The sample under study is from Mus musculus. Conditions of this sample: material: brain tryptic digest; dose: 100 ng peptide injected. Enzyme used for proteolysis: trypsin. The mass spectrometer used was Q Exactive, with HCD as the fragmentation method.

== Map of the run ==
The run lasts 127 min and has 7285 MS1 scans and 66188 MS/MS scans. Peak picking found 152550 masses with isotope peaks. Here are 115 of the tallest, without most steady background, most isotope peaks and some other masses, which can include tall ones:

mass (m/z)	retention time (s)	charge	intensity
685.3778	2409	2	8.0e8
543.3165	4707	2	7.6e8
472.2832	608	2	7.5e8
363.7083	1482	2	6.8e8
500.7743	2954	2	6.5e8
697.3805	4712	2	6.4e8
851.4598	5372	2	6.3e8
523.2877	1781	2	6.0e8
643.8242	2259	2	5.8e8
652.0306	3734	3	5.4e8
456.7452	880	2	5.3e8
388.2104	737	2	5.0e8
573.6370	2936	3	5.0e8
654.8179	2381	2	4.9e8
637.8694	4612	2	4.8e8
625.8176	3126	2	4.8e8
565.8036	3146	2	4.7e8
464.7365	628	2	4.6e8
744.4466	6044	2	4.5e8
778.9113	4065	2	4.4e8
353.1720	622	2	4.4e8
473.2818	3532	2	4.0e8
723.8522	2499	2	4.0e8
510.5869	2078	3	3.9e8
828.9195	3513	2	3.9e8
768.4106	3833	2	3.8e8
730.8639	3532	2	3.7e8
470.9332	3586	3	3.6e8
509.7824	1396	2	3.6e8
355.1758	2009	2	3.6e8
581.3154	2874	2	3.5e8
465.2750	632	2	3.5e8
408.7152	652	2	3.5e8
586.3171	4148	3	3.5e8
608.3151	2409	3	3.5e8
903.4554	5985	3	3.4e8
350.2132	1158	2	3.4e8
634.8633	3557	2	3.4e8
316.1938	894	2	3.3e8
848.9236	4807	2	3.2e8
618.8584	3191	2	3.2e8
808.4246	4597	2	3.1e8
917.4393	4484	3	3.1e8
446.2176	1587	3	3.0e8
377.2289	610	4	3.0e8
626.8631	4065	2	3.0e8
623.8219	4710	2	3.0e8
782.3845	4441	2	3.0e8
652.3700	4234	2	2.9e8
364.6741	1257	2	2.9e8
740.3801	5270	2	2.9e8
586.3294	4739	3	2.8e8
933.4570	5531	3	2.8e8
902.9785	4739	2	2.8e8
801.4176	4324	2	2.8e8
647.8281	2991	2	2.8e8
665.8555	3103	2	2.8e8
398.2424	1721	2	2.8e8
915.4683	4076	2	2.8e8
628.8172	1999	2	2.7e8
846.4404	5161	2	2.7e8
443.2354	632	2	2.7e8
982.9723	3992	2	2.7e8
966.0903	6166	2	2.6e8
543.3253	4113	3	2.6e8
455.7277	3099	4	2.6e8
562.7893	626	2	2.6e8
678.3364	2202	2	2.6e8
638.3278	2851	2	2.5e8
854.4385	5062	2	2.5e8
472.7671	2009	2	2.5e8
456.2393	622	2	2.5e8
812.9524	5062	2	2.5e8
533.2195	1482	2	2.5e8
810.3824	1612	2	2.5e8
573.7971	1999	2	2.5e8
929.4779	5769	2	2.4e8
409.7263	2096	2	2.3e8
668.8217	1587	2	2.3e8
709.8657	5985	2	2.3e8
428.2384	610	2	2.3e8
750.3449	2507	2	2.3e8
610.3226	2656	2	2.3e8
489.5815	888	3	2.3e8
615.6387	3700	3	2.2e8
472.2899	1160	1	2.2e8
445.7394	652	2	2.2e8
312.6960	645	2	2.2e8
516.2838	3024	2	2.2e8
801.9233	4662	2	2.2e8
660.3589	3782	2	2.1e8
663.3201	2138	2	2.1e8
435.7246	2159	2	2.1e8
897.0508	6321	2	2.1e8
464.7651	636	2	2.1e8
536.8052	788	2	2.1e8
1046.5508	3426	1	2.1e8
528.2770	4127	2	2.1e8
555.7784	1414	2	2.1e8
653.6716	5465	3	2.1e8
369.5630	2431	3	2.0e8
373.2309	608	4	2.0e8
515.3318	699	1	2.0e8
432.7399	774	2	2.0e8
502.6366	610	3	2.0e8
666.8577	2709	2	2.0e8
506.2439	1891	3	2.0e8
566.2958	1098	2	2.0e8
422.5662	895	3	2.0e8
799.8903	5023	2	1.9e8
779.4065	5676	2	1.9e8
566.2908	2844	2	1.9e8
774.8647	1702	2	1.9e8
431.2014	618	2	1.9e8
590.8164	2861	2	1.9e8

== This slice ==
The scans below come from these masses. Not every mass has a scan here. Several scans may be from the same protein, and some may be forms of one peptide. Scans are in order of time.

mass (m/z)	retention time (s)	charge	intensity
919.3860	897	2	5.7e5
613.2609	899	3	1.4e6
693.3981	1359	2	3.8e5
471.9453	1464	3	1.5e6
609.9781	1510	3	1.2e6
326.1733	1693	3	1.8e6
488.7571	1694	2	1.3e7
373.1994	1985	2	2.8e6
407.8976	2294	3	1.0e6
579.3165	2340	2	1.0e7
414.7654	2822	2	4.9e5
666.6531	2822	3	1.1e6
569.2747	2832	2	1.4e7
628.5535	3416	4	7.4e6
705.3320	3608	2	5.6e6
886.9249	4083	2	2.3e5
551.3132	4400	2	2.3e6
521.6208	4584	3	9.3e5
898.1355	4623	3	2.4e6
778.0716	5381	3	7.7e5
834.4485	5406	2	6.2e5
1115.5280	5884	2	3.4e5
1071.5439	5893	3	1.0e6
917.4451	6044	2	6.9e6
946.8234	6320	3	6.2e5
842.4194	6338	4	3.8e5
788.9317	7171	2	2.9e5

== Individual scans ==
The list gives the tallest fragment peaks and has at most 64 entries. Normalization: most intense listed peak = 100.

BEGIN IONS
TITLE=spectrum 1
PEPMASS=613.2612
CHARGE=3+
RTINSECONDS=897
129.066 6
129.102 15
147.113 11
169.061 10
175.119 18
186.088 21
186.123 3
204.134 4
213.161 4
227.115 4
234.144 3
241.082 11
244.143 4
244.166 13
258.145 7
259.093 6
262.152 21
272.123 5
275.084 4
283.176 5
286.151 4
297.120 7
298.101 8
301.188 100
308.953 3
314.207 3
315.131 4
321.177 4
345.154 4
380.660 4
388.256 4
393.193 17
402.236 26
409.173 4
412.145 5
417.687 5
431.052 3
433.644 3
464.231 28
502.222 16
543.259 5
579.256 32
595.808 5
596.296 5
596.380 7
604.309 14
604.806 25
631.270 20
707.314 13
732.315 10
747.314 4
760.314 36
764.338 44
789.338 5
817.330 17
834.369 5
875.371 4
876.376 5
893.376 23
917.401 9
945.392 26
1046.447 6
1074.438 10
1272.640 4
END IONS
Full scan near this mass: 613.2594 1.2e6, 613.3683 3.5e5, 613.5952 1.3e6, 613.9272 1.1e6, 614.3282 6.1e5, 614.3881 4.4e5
Best match: SREEEEGQEGQDAMSR [0.99]
Assignments: 175.119: y1 +R; 262.152: y2 +S; 393.193: y3 +M; 464.231: y4 +A; 579.256: y5 +D; 707.314: y6 +Q; 764.338: y7 +G; 893.376: y8 +E; 244.143: b2 +SR; 502.222: b4 +EE; 631.270: b5 +E; 760.314: b6 +E; 380.660: b6^2; 817.330: b7 +G; 409.173: b7^2; 945.392: b8 +Q; 1074.438: b9 +E; 345.154: y6-18^2; 747.314: y7-17; 875.371: y8-18; 227.115: b2-17; 732.315: a6; 789.338: a7; 917.401: a8; 1046.447: a9; 186.088: internal GQ; 241.082: internal EE-18; 259.093: internal EE; 286.151: internal RE; 297.120: internal EGQ-18; 315.131: internal EGQ

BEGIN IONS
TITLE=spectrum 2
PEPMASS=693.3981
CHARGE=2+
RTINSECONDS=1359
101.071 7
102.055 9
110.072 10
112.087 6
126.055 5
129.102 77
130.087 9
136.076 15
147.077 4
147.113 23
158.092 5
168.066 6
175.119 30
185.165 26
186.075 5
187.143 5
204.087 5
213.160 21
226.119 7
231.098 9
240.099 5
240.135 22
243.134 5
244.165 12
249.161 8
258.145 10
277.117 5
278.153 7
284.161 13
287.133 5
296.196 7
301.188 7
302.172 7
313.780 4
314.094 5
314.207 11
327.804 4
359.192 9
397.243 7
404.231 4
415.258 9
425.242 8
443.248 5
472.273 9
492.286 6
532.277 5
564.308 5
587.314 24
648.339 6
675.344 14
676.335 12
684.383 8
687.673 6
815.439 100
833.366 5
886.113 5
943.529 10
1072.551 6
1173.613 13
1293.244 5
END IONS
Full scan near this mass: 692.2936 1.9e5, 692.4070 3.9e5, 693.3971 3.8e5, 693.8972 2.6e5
Best match: VITEKPSVQTQR [0.99]
Assignments: 175.119: y1 +R; 404.231: y3 +TQ; 532.277: y4 +Q; 815.439: y7 +PSV; 943.529: y8 +K; 472.273: y8^2; 1173.613: y10 +TE; 587.314: y10^2; 213.160: b2 +VI; 314.207: b3 +T; 443.248: b4 +E; 158.092: y1-17; 296.196: b3-18; 425.242: b4-18; 185.165: a2; 415.258: a4; 684.383: precursor-18^2; 231.098: internal TE; 240.135: internal EK-18; 258.145: internal EK; 284.161: internal PSV; 359.192: internal TEK; 101.071: immonium Q; 102.055: immonium E; 112.087: immonium R-17

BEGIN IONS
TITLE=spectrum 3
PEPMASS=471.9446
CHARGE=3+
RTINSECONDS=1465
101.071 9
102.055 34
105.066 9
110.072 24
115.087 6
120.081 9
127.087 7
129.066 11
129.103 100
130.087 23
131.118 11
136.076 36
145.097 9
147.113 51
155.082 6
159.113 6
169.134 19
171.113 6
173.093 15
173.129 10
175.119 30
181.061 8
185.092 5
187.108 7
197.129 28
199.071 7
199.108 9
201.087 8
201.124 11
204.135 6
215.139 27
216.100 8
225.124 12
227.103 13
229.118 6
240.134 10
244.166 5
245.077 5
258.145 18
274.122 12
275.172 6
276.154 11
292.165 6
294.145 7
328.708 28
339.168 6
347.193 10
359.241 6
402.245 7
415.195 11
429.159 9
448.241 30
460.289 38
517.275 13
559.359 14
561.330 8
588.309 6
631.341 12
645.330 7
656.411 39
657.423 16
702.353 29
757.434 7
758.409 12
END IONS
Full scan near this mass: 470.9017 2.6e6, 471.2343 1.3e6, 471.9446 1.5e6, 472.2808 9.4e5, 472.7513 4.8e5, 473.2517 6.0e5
Best match: KKAEEATPVTALR [0.99]
Assignments: 175.119: y1 +R; 359.241: y3 +AL; 460.289: y4 +T; 559.359: y5 +V; 656.411: y6 +P; 328.708: y6^2; 129.103: b2^2 +KK; 758.409: b7; 102.055: immonium E

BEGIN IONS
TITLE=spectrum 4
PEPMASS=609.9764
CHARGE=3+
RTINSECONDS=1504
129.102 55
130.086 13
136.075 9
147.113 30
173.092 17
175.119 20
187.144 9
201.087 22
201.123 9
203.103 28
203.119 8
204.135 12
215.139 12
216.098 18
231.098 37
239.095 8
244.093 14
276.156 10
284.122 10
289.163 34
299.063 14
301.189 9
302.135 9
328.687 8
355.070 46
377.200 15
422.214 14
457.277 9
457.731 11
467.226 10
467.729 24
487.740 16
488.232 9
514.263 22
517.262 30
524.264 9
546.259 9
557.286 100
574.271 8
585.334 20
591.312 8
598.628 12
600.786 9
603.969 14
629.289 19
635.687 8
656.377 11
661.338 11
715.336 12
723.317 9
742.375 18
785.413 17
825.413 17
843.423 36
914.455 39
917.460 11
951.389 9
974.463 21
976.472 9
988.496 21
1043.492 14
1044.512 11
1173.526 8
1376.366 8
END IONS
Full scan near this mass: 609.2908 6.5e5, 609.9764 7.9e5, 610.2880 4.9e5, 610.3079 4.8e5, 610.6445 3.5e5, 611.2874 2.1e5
Best match: KATVGQAEEATIDHTEK [0.99]
Assignments: 147.113: y1 +K; 276.156: y2 +E; 377.200: y3 +T; 514.263: y4 +H; 629.289: y5 +D; 742.375: y6 +I; 843.423: y7 +T; 422.214: y7^2; 1043.492: y9 +EA; 301.189: b3 +KAT; 457.277: b5 +VG; 585.334: b6 +Q; 656.377: b7 +A; 328.687: b7^2; 785.413: b8 +E; 914.455: b9 +E; 457.731: b9^2; 129.102: y1-18; 130.086: y1-17; 825.413: y7-18; 591.312: b12-18^2; 603.969: precursor-18^3; 284.122: internal EAT-18; 302.135: internal EAT; 467.226: internal TIDH

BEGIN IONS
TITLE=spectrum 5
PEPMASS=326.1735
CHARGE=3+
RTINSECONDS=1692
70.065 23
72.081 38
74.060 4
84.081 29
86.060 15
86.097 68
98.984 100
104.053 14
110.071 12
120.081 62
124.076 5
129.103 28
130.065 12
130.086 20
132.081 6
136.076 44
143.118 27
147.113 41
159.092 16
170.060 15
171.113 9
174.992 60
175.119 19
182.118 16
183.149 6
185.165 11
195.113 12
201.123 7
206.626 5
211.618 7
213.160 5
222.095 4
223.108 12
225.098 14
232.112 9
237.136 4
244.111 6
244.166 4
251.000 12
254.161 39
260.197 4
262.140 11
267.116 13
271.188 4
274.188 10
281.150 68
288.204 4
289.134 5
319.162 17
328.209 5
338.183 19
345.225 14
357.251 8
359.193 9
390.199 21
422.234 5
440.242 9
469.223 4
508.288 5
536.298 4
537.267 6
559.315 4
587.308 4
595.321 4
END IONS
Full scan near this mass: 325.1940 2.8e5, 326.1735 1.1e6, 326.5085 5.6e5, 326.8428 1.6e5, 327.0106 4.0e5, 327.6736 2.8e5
Best match: RPWFAGDK [0.99]
Assignments: 147.113: y1 +K; 74.060: y1^2; 262.140: y2 +D; 319.162: y3 +G; 390.199: y4 +A; 537.267: y5 +F; 254.161: b2 +RP; 440.242: b3 +W; 587.308: b4 +F; 129.103: y1-18; 130.086: y1-17; 237.136: b2-17; 422.234: b3-18; 211.618: b3-18^2; 559.315: a4; 70.065: immonium P; 84.081: immonium K-17; 120.081: immonium F; 159.092: immonium W

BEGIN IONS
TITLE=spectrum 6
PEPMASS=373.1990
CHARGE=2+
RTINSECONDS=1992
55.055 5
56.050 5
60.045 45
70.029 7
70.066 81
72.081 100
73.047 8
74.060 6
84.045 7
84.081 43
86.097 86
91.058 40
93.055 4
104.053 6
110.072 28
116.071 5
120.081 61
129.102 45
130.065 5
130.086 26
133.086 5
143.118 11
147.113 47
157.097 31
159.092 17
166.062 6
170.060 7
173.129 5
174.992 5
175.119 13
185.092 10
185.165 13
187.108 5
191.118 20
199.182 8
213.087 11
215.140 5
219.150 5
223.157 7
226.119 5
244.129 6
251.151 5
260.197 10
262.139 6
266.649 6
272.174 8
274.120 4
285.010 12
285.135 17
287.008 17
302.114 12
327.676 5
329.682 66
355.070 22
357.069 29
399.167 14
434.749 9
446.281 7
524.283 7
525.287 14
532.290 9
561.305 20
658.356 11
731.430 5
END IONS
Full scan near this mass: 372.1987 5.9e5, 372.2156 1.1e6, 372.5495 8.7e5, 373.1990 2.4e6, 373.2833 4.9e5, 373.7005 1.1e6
Best match: SPASIDR [0.40] or another sequence or form [0.60]
Assignments: 175.119: y1 +R; 561.305: y5; 658.356: y6 +P; 329.682: y6^2; 185.092: b2 +SP; 60.045: a1; 157.097: a2; 70.066: immonium P; 86.097: immonium L/I

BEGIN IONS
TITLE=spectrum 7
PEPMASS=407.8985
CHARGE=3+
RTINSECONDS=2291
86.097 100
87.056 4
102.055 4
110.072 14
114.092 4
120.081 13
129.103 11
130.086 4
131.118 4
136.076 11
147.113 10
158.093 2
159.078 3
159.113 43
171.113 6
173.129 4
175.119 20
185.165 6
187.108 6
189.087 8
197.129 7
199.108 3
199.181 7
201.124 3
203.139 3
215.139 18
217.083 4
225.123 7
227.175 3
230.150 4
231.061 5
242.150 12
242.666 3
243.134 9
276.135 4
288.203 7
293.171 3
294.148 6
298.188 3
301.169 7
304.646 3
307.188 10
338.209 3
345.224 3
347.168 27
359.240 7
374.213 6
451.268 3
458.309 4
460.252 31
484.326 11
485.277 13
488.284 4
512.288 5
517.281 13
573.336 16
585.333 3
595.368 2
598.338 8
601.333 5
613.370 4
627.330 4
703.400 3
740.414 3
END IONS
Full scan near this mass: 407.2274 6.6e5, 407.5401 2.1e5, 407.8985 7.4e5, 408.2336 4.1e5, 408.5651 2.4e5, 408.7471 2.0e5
Best match: TPGAGGSVHLLGR [0.90]
Assignments: 175.119: y1 +R; 345.224: y3 +LG; 458.309: y4 +L; 595.368: y5 +H; 298.188: y5^2; 512.288: y11^2; 374.213: y12^3 +P; 199.108: b2 +TP; 158.093: y1-17; 171.113: a2; 86.097: immonium L/I; 110.072: immonium H

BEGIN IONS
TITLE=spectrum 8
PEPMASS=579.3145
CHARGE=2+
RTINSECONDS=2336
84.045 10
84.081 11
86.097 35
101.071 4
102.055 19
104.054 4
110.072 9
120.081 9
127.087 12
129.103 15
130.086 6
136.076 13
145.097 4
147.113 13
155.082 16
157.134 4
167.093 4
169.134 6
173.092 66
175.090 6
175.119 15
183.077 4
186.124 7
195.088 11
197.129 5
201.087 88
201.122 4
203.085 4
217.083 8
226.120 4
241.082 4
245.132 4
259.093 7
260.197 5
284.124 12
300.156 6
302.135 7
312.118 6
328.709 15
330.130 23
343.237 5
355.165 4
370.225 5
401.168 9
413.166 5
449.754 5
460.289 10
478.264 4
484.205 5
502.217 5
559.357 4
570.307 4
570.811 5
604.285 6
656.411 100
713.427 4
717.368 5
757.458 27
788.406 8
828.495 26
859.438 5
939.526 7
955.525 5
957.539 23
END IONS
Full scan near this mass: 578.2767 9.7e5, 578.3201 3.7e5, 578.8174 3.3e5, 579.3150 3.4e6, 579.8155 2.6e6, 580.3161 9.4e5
Relative to scan 3, this peptide measures about 256.20 Da lighter. The peaks in common include scan 3's y1, y4, y5, y6 and y6^2. Moved by the same mass: scan 3's b7 to 502.217 (b5 here).
Best match: AEEATPVTALR [0.99]
Assignments: 175.119: y1 +R; 460.289: y4 +TAL; 559.357: y5 +V; 656.411: y6 +P; 328.709: y6^2; 757.458: y7 +T; 828.495: y8 +A; 957.539: y9 +E; 201.087: b2 +AE; 330.130: b3 +E; 401.168: b4 +A; 502.217: b5 +T; 370.225: y7-18^2; 939.526: y9-18; 183.077: b2-18; 312.118: b3-18; 484.205: b5-18; 173.092: a2; 302.135: a3; 570.307: precursor-18^2; 169.134: internal PV-28; 197.129: internal PV; 201.122: internal VT; 241.082: internal EE-18; 259.093: internal EE; 84.045: immonium E-18; 86.097: immonium L/I; 102.055: immonium E; 570.811: precursor-18^2+i

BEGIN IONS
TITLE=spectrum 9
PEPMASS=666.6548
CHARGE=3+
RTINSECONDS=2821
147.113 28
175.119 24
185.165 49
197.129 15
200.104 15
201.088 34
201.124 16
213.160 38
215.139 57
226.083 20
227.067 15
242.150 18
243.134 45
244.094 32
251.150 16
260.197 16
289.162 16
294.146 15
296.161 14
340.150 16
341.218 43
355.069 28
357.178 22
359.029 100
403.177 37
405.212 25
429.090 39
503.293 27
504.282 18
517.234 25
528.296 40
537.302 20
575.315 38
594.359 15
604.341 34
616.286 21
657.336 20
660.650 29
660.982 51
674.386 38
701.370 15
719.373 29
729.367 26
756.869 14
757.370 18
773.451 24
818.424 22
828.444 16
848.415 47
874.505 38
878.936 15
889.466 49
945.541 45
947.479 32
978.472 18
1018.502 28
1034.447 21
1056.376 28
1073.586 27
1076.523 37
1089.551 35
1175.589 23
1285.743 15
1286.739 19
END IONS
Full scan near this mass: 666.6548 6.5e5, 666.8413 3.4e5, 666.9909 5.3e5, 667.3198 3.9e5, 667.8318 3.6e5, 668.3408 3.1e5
Best match: QDLEAEHVEVEDTTLNR [0.99]
Assignments: 175.119: y1 +R; 289.162: y2 +N; 503.293: y4 +TL; 604.341: y5 +T; 719.373: y6 +D; 848.415: y7 +E; 947.479: y8 +V; 1076.523: y9 +E; 1175.589: y10 +V; 756.869: y13^2 +AEH; 244.094: b2 +QD; 357.178: b3 +L; 226.083: b2-18; 227.067: b2-17; 340.150: b3-17; 403.177: b7-18^2; 1034.447: b9-17; 517.234: b9-18^2; 660.650: precursor-18^3; 660.982: precursor-17^3; 757.370: y13^2+i
Another precursor seems to contribute: ELAEAQDDSILK [z=2] - 147.113: y1; 243.134: b2; 260.197: y2; 818.424: y7; 889.466: y8; 1018.502: y9; 1089.551: y10

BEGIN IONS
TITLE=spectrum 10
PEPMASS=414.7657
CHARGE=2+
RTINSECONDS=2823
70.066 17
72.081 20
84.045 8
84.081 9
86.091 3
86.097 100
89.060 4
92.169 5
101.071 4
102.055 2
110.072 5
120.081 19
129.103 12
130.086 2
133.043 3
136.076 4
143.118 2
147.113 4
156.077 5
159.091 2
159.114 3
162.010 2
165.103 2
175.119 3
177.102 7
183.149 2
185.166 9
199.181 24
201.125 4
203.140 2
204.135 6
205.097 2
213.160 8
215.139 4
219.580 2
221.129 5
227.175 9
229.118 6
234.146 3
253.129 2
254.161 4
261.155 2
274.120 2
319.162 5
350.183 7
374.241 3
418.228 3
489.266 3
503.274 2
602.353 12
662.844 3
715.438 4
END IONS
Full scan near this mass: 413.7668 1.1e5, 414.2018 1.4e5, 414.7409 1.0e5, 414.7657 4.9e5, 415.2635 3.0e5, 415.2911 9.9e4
Best match: LLVELNK [0.85] or LLLLNDK [0.10]
More than one peptide fits the precursor and some of the fragments.
Assignments (first sequence): 147.113: y1 +K; 261.155: y2 +N; 374.241: y3 +L; 503.274: y4 +E; 602.353: y5 +V; 715.438: y6 +L; 227.175: b2 +LL; 129.103: y1-18; 130.086: y1-17; 199.181: a2; 185.166: internal LV-28; 201.125: internal VE-28; 213.160: internal LV; 229.118: internal VE; 72.081: immonium V; 84.045: immonium E-18; 84.081: immonium K-17; 86.097: immonium L/I; 102.055: immonium E

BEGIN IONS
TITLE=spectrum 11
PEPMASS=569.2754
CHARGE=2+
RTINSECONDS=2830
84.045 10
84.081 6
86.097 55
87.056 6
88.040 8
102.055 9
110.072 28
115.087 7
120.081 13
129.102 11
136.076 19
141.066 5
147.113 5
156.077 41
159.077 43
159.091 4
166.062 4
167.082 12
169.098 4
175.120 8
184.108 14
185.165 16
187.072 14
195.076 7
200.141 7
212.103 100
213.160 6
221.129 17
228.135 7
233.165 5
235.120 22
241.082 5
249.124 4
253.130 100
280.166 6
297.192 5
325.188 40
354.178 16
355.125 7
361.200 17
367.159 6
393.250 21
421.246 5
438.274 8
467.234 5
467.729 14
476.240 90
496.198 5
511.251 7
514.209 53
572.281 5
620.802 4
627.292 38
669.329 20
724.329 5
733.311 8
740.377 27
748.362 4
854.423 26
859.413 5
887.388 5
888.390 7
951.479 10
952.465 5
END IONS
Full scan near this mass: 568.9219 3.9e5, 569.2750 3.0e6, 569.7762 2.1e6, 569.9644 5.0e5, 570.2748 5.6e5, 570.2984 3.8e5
Best match: DAPNLIC(cam)TPH [0.99]
Assignments: 156.077: y1 +H; 253.130: y2 +P; 354.178: y3 +T; 514.209: y4 +C(cam); 627.292: y5 +I; 740.377: y6 +L; 854.423: y7 +N; 951.479: y8 +P; 476.240: y8^2; 187.072: b2 +DA; 511.251: b5 +PNL; 235.120: y2-18; 496.198: y4-18; 467.234: y8-18^2; 467.729: y8-17^2; 88.040: a1; 159.077: a2; 169.098: internal AP; 184.108: internal PN-28; 200.141: internal NL-28; 212.103: internal PN; 228.135: internal NL; 325.188: internal PNL; 438.274: internal PNLI; 86.097: immonium L/I; 87.056: immonium N; 110.072: immonium H

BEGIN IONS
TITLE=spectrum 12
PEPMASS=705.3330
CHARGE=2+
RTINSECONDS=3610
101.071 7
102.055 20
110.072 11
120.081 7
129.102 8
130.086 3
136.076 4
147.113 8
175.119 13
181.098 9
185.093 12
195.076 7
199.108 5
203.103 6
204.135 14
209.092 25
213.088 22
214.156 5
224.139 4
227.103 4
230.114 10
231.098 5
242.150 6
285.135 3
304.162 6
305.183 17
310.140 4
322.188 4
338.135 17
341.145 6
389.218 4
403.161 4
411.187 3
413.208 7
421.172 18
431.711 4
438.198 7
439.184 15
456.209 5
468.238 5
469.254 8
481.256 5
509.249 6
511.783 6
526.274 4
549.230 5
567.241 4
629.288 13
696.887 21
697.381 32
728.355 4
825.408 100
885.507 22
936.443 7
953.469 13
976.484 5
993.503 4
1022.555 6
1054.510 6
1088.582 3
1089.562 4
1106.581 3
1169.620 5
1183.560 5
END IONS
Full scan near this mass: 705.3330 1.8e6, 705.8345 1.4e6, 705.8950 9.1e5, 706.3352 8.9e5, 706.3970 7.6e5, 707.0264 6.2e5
Best match: EPETQPVC(cam)FFR [0.99]
Assignments: 175.119: y1 +R; 322.188: y2 +F; 469.254: y3 +F; 629.288: y4 +C(cam); 728.355: y5 +V; 825.408: y6 +P; 413.208: y6^2; 953.469: y7 +Q; 1054.510: y8 +T; 1183.560: y9 +E; 227.103: b2 +EP; 936.443: y7-17; 209.092: b2-18; 338.135: b3-18; 439.184: b4-18; 567.241: b5-18; 102.055: a1; 199.108: a2; 203.103: internal ET-28; 213.088: internal ET-18; 230.114: internal TQ; 231.098: internal ET; 456.209: internal PETQ; 101.071: immonium Q; 120.081: immonium F
Another precursor seems to contribute: QLFHPEQLITGK [z=2] - 147.113: y1; 204.135: y2; 242.150: b2; 305.183: y3; 389.218: b3; 526.274: b4; 885.507: y8

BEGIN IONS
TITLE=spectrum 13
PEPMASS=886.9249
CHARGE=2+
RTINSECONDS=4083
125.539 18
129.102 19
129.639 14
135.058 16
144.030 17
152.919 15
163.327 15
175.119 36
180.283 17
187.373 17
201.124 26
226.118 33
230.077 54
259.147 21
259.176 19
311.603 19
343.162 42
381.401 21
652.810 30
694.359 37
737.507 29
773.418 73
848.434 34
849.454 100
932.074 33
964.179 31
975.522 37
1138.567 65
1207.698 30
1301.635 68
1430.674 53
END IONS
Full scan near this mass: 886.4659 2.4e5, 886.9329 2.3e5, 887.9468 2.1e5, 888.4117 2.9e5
Best match: NDIEYYSETQELLR [0.90]
Assignments: 175.119: y1 +R; 975.522: y8; 1138.567: y9 +Y; 1301.635: y10 +Y; 1430.674: y11 +E; 230.077: b2 +ND; 343.162: b3 +I

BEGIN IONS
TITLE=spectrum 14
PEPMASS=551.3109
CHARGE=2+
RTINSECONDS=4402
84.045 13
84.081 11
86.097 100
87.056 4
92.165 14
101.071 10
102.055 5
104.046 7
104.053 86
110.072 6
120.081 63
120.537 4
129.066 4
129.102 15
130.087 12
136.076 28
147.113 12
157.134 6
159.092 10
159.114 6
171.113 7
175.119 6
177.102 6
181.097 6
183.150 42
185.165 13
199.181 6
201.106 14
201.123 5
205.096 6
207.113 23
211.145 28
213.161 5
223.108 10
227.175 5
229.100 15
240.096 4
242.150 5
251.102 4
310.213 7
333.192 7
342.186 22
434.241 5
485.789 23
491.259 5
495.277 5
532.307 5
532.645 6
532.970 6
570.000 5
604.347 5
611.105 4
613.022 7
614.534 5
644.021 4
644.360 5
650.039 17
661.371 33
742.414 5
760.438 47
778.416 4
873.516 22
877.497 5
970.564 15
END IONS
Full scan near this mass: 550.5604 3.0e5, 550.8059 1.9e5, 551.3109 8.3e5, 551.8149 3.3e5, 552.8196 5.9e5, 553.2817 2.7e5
Best match: MPIVGLGTWK [0.70] or MPLVGLGTWK [0.25]
The sequence fits with Ile and with Leu.
Assignments (first sequence): 147.113: y1 +K; 333.192: y2 +W; 434.241: y3 +T; 491.259: y4 +G; 604.347: y5 +L; 661.371: y6 +G; 760.438: y7 +V; 873.516: y8 +I; 970.564: y9 +P; 485.789: y9^2; 229.100: b2 +MP; 342.186: b3 +I; 129.102: y1-18; 130.087: y1-17; 742.414: y7-18; 201.106: a2; 171.113: internal GL; 183.150: internal PI-28; 185.165: internal IV-28; 211.145: internal PI; 213.161: internal IV; 310.213: internal PIV; 84.081: immonium K-17; 86.097: immonium L/I; 104.053: immonium M; 159.092: immonium W

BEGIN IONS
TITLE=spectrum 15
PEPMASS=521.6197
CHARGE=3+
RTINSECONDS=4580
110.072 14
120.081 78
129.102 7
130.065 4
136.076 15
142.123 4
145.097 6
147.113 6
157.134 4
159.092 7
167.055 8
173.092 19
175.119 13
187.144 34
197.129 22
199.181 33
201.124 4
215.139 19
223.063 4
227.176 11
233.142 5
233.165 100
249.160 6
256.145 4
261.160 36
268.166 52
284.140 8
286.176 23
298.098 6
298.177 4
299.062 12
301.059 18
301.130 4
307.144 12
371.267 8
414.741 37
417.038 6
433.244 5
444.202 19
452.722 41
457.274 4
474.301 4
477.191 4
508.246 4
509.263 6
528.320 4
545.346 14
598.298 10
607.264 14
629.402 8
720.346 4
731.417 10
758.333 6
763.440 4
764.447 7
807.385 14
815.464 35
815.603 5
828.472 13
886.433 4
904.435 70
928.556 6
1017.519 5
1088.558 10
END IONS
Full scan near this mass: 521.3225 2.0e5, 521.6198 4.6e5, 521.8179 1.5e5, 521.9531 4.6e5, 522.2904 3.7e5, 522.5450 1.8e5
Best match: FIITALPSIYHC(cam)K [0.99]
Assignments: 147.113: y1 +K; 307.144: y2 +C(cam); 444.202: y3 +H; 607.264: y4 +Y; 720.346: y5 +I; 807.385: y6 +S; 904.435: y7 +P; 452.722: y7^2; 1017.519: y8 +L; 509.263: y8^2; 1088.558: y9 +A; 261.160: b2 +FI; 129.102: y1-18; 886.433: y7-18; 528.320: b5-18; 233.165: a2; 145.097: internal TA-28; 173.092: internal TA; 187.144: internal IT-28; 197.129: internal IT-18; 199.181: internal II-28; 201.124: internal SI; 215.139: internal IT; 227.176: internal II; 268.166: internal ITA-18; 286.176: internal ITA; 298.098: internal HC(cam); 298.177: internal LPS; 301.130: internal YH; 598.298: internal PSIYH; 758.333: internal PSIYHC(cam); 110.072: immonium H; 120.081: immonium F; 136.076: immonium Y

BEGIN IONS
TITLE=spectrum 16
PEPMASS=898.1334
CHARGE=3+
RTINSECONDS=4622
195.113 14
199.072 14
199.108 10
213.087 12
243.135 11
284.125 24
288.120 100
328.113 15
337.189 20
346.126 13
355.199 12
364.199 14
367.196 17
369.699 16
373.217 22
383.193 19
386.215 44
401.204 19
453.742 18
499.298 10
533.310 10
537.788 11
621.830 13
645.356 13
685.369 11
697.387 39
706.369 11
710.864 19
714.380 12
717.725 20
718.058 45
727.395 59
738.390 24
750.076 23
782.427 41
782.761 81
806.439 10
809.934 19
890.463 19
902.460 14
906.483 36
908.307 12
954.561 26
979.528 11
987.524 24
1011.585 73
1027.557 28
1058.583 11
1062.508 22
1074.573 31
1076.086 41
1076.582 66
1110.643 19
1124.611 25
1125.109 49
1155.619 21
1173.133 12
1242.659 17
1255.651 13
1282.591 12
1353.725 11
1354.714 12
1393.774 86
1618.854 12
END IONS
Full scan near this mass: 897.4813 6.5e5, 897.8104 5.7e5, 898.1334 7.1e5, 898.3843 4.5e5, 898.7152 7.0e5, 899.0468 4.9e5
Best match: APPEGLLGSPAAASGESALLTSPSGPQTK at M+1 [0.60] or another sequence or form [0.40]
Assignments: 714.380: y7; 401.204: y8^2 +S; 902.460: y9 +T

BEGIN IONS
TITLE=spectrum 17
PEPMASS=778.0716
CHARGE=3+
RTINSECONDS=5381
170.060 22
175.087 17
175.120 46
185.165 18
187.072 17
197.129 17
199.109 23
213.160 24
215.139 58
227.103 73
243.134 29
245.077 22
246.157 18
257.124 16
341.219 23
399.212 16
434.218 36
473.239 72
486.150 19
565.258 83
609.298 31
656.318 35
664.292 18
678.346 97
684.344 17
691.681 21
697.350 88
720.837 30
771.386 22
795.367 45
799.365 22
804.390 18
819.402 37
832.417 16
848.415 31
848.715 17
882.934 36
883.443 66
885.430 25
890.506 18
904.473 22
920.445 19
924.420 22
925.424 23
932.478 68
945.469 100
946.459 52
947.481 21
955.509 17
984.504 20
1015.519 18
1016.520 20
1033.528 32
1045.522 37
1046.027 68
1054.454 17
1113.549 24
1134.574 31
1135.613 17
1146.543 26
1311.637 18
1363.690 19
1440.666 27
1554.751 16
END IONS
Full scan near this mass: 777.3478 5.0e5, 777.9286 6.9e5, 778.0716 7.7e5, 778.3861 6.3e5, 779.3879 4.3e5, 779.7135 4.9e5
Best match: ELPEVTNSVLHEVNSWVSHR [0.99]
Assignments: 175.120: y1 +R; 399.212: y3 +SH; 684.344: y5 +WV; 771.386: y6 +S; 885.430: y7 +N; 984.504: y8 +V; 1113.549: y9 +E; 1363.690: y11 +LH; 832.417: y14^2 +NSV; 882.934: y15^2 +T; 932.478: y16^2 +V; 1045.522: y18^2 +PE; 697.350: y18^3; 243.134: b2 +EL; 434.218: y7-18^2; 215.139: a2; 883.443: y15^2+i; 1046.027: y18^2+i

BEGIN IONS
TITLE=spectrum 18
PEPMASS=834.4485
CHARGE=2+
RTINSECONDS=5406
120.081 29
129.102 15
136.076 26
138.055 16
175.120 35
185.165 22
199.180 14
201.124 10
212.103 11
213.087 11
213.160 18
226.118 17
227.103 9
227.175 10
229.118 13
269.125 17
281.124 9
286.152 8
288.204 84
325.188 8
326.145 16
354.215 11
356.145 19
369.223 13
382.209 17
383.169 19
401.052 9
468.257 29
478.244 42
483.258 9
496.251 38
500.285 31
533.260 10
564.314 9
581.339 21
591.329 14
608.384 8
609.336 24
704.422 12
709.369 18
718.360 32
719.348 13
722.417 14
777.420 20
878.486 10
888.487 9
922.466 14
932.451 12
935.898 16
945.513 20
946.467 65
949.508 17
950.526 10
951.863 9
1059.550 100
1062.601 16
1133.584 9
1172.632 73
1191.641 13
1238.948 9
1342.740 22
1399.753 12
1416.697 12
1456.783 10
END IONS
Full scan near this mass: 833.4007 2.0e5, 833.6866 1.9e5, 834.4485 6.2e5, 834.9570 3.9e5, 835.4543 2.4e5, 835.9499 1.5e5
Best match: GGPGGGLIIIDSMPDIR [0.99]
Assignments: 175.120: y1 +R; 288.204: y2 +I; 500.285: y4 +PD; 718.360: y6 +SM; 946.467: y8 +ID; 1059.550: y9 +I; 1172.632: y10 +I; 1342.740: y12 +GL; 1399.753: y13 +G; 1456.783: y14 +G; 777.420: y15^2 +P; 212.103: b3 +GGP; 269.125: b4 +G; 326.145: b5 +G; 383.169: b6 +G; 496.251: b7 +L; 609.336: b8 +I; 722.417: b9 +I; 950.526: b11 +ID; 483.258: y4-17; 478.244: b7-18; 591.329: b8-18; 468.257: a7; 581.339: a8; 199.180: internal LI-28; 201.124: internal ID-28; 213.087: internal PD; 227.175: internal LI; 229.118: internal ID; 382.209: internal PGGGL

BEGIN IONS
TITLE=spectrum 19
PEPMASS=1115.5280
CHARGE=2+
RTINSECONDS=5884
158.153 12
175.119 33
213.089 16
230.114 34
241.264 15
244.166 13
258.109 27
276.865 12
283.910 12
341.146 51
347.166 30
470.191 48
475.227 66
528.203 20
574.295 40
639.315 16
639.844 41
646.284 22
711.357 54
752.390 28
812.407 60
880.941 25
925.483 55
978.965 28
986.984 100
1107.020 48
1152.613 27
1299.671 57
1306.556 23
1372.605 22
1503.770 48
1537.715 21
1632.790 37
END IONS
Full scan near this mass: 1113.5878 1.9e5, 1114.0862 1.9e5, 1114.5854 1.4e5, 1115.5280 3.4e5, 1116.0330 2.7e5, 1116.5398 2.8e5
Best match: (ac)-AGSPDQEGFFNLLTHVQGDR [0.99]
Assignments: 175.119: y1 +R; 347.166: y3 +GD; 475.227: y4 +Q; 574.295: y5 +V; 711.357: y6 +H; 812.407: y7 +T; 925.483: y8 +L; 1152.613: y10 +NL; 1299.671: y11 +F; 1503.770: y13 +GF; 752.390: y13^2; 880.941: y15^2 +QE; 986.984: y17^2 +PD; 258.109: b3 +(ac)-AGS; 470.191: b5 +PD; 230.114: a3; 1107.020: precursor-17^2; 213.089: internal PD; 341.146: internal PDQ

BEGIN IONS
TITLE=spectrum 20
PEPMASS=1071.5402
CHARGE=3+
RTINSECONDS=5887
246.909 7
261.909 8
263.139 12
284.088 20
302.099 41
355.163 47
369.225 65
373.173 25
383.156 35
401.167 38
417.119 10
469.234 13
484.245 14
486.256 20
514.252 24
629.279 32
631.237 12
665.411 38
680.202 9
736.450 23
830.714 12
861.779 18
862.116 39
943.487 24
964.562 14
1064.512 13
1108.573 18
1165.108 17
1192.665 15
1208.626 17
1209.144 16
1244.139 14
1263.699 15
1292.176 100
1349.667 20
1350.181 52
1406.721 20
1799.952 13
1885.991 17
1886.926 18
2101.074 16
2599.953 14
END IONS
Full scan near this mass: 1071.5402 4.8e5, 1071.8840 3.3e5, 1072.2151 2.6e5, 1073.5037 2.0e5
Best match: no peptide assigned

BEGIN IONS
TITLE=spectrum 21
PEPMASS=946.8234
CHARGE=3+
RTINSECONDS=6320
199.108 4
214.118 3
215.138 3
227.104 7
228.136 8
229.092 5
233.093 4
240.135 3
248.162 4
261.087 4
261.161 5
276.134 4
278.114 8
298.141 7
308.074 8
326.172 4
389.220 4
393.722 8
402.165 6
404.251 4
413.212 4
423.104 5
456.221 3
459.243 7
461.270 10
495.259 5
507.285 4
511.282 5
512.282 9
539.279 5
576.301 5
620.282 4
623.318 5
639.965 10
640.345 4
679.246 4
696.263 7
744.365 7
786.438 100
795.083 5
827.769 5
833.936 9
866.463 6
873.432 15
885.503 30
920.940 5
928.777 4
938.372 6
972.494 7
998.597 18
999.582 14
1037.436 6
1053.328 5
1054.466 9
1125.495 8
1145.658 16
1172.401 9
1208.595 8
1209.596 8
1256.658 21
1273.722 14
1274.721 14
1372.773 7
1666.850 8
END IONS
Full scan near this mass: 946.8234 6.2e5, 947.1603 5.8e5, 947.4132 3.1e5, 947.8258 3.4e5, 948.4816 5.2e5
Best match: YNTDAMSTAVALNNVQFLVPIDGGVTK [0.99]
Assignments: 248.162: y2 +TK; 404.251: y4 +GV; 461.270: y5 +G; 576.301: y6 +D; 786.438: y8 +PI; 393.722: y8^2; 885.503: y9 +V; 998.597: y10 +L; 1145.658: y11 +F; 1273.722: y12 +Q; 1372.773: y13 +V; 278.114: b2 +YN; 696.263: b6; 1054.466: b10; 1125.495: b11 +A; 261.087: b2-17; 679.246: b6-17; 938.372: b9-17; 1037.436: b10-17; 214.118: internal NV; 228.136: internal LN; 229.092: internal NN; 261.161: internal FL; 276.134: internal QF; 326.172: internal PID; 389.220: internal QFL; 402.165: internal NTDA; 413.212: internal ALNN; 456.221: internal NNVQ; 1274.721: y12+i
Another precursor seems to contribute: M(ox)C(cam)DPGM(ox)TAFEPEALGNLVEGLDFHR [z=3] - 308.074: b2; 423.104: b3; 972.494: y8; 1172.401: b10; 1666.850: y15

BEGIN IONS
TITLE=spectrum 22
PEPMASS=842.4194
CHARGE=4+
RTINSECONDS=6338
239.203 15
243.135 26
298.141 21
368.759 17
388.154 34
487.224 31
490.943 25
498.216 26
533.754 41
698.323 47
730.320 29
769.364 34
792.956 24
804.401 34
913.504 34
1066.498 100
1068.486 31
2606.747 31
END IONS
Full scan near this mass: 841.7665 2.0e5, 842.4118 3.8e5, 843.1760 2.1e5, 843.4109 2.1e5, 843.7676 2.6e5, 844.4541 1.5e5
Best match: EAAYQAGLASPENSEQLIIALEPEAASIYC(cam)R at M+2 [0.45] or EAAYQAGLASPEN(deam)SEQLIIALEPEAASIYC(cam)R at M+1 [0.10] or another sequence or form [0.45]
Either deamidation, or the instrument picked a heavier isotope.
Assignments (first sequence): 498.216: y3 +YC(cam)R; 698.323: y5 +SI; 769.364: y6 +A; 1066.498: y9 +PEA; 533.754: y9^2; 804.401: b8; 243.135: internal LE; 298.141: internal PEA

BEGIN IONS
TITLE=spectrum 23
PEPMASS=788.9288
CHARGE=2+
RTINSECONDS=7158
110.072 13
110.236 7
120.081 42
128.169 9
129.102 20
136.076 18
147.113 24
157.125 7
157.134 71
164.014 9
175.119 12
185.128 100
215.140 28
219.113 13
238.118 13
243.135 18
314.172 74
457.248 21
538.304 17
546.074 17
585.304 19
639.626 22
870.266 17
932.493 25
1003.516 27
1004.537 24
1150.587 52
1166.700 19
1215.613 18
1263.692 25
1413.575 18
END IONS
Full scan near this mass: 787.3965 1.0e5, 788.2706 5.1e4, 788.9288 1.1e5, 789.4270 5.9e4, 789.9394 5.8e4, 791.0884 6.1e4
Best match: ALEIFAYALQYFK [0.99]
Assignments: 147.113: y1 +K; 457.248: y3 +YF; 585.304: y4 +Q; 932.493: y7 +YAL; 1003.516: y8 +A; 1150.587: y9 +F; 1263.692: y10 +I; 185.128: b2 +AL; 314.172: b3 +E; 129.102: y1-18; 157.134: a2; 215.140: internal LE-28; 219.113: internal FA; 243.135: internal LE; 120.081: immonium F; 136.076: immonium Y

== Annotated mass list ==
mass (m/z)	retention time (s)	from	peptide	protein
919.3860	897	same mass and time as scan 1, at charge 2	SREEEEGQEGQDAMSR	Unc13a
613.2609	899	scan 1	SREEEEGQEGQDAMSR	Unc13a
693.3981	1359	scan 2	VITEKPSVQTQR	Akap5
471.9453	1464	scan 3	KKAEEATPVTALR	Epb41l3
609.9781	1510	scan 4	KATVGQAEEATIDHTEK	Akap5
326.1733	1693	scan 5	RPWFAGDK	Gstm1 (or a close relative)
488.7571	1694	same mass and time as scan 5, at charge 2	RPWFAGDK	Gstm1 (or a close relative)
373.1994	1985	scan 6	SPASIDR (only a guess)	-
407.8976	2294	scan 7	TPGAGGSVHLLGR	Fmn2
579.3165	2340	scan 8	AEEATPVTALR	Epb41l3
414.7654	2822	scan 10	LLVELNK	Prex1
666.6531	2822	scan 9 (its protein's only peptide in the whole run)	QDLEAEHVEVEDTTLNR	Bola2 (rests on one peptide)
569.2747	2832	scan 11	DAPNLIC(cam)TPH	Ctbp1 (or a close relative)
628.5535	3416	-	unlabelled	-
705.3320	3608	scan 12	EPETQPVC(cam)FFR	Icam5
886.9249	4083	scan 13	NDIEYYSETQELLR	Cyld
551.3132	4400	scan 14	MPIVGLGTWK (I or L uncertain)	Akr1b10 (or a close relative)
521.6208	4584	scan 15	FIITALPSIYHC(cam)K	Tmx1
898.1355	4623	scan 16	APPEGLLGSPAAASGESALLTSPSGPQTK at M+1 (uncertain)	Fmn2, if the peptide is right
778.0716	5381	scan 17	ELPEVTNSVLHEVNSWVSHR	Mgll
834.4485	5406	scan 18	GGPGGGLIIIDSMPDIR	Unc13a
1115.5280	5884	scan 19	(ac)-AGSPDQEGFFNLLTHVQGDR	Pcp2
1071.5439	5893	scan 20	unlabelled	-
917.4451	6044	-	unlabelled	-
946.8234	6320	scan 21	YNTDAMSTAVALNNVQFLVPIDGGVTK	Sgip1
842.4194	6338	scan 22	EAAYQAGLASPENSEQLIIALEPEAASIYC(cam)R at M+2 (only a guess)	Hspa12a, if the peptide is right
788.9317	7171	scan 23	ALEIFAYALQYFK	Hspa12a

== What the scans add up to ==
- Scans 1 and 18: 2 peptides of Protein unc-13 homolog A (Unc13a, Q4KUS2). These scans cover residues 440-455 and 488-504 of its 1712 residues.
- Scans 2 and 4: 2 peptides of A-kinase anchor protein 5 (Akap5, D3YVF0). These scans cover residues 229-240 and 377-393 of its 745 residues.
- Scans 3 and 8: 2 peptides of Band 4.1-like protein 3 (Epb41l3, Q9WV92). These scans cover residues 512-524 of its 929 residues.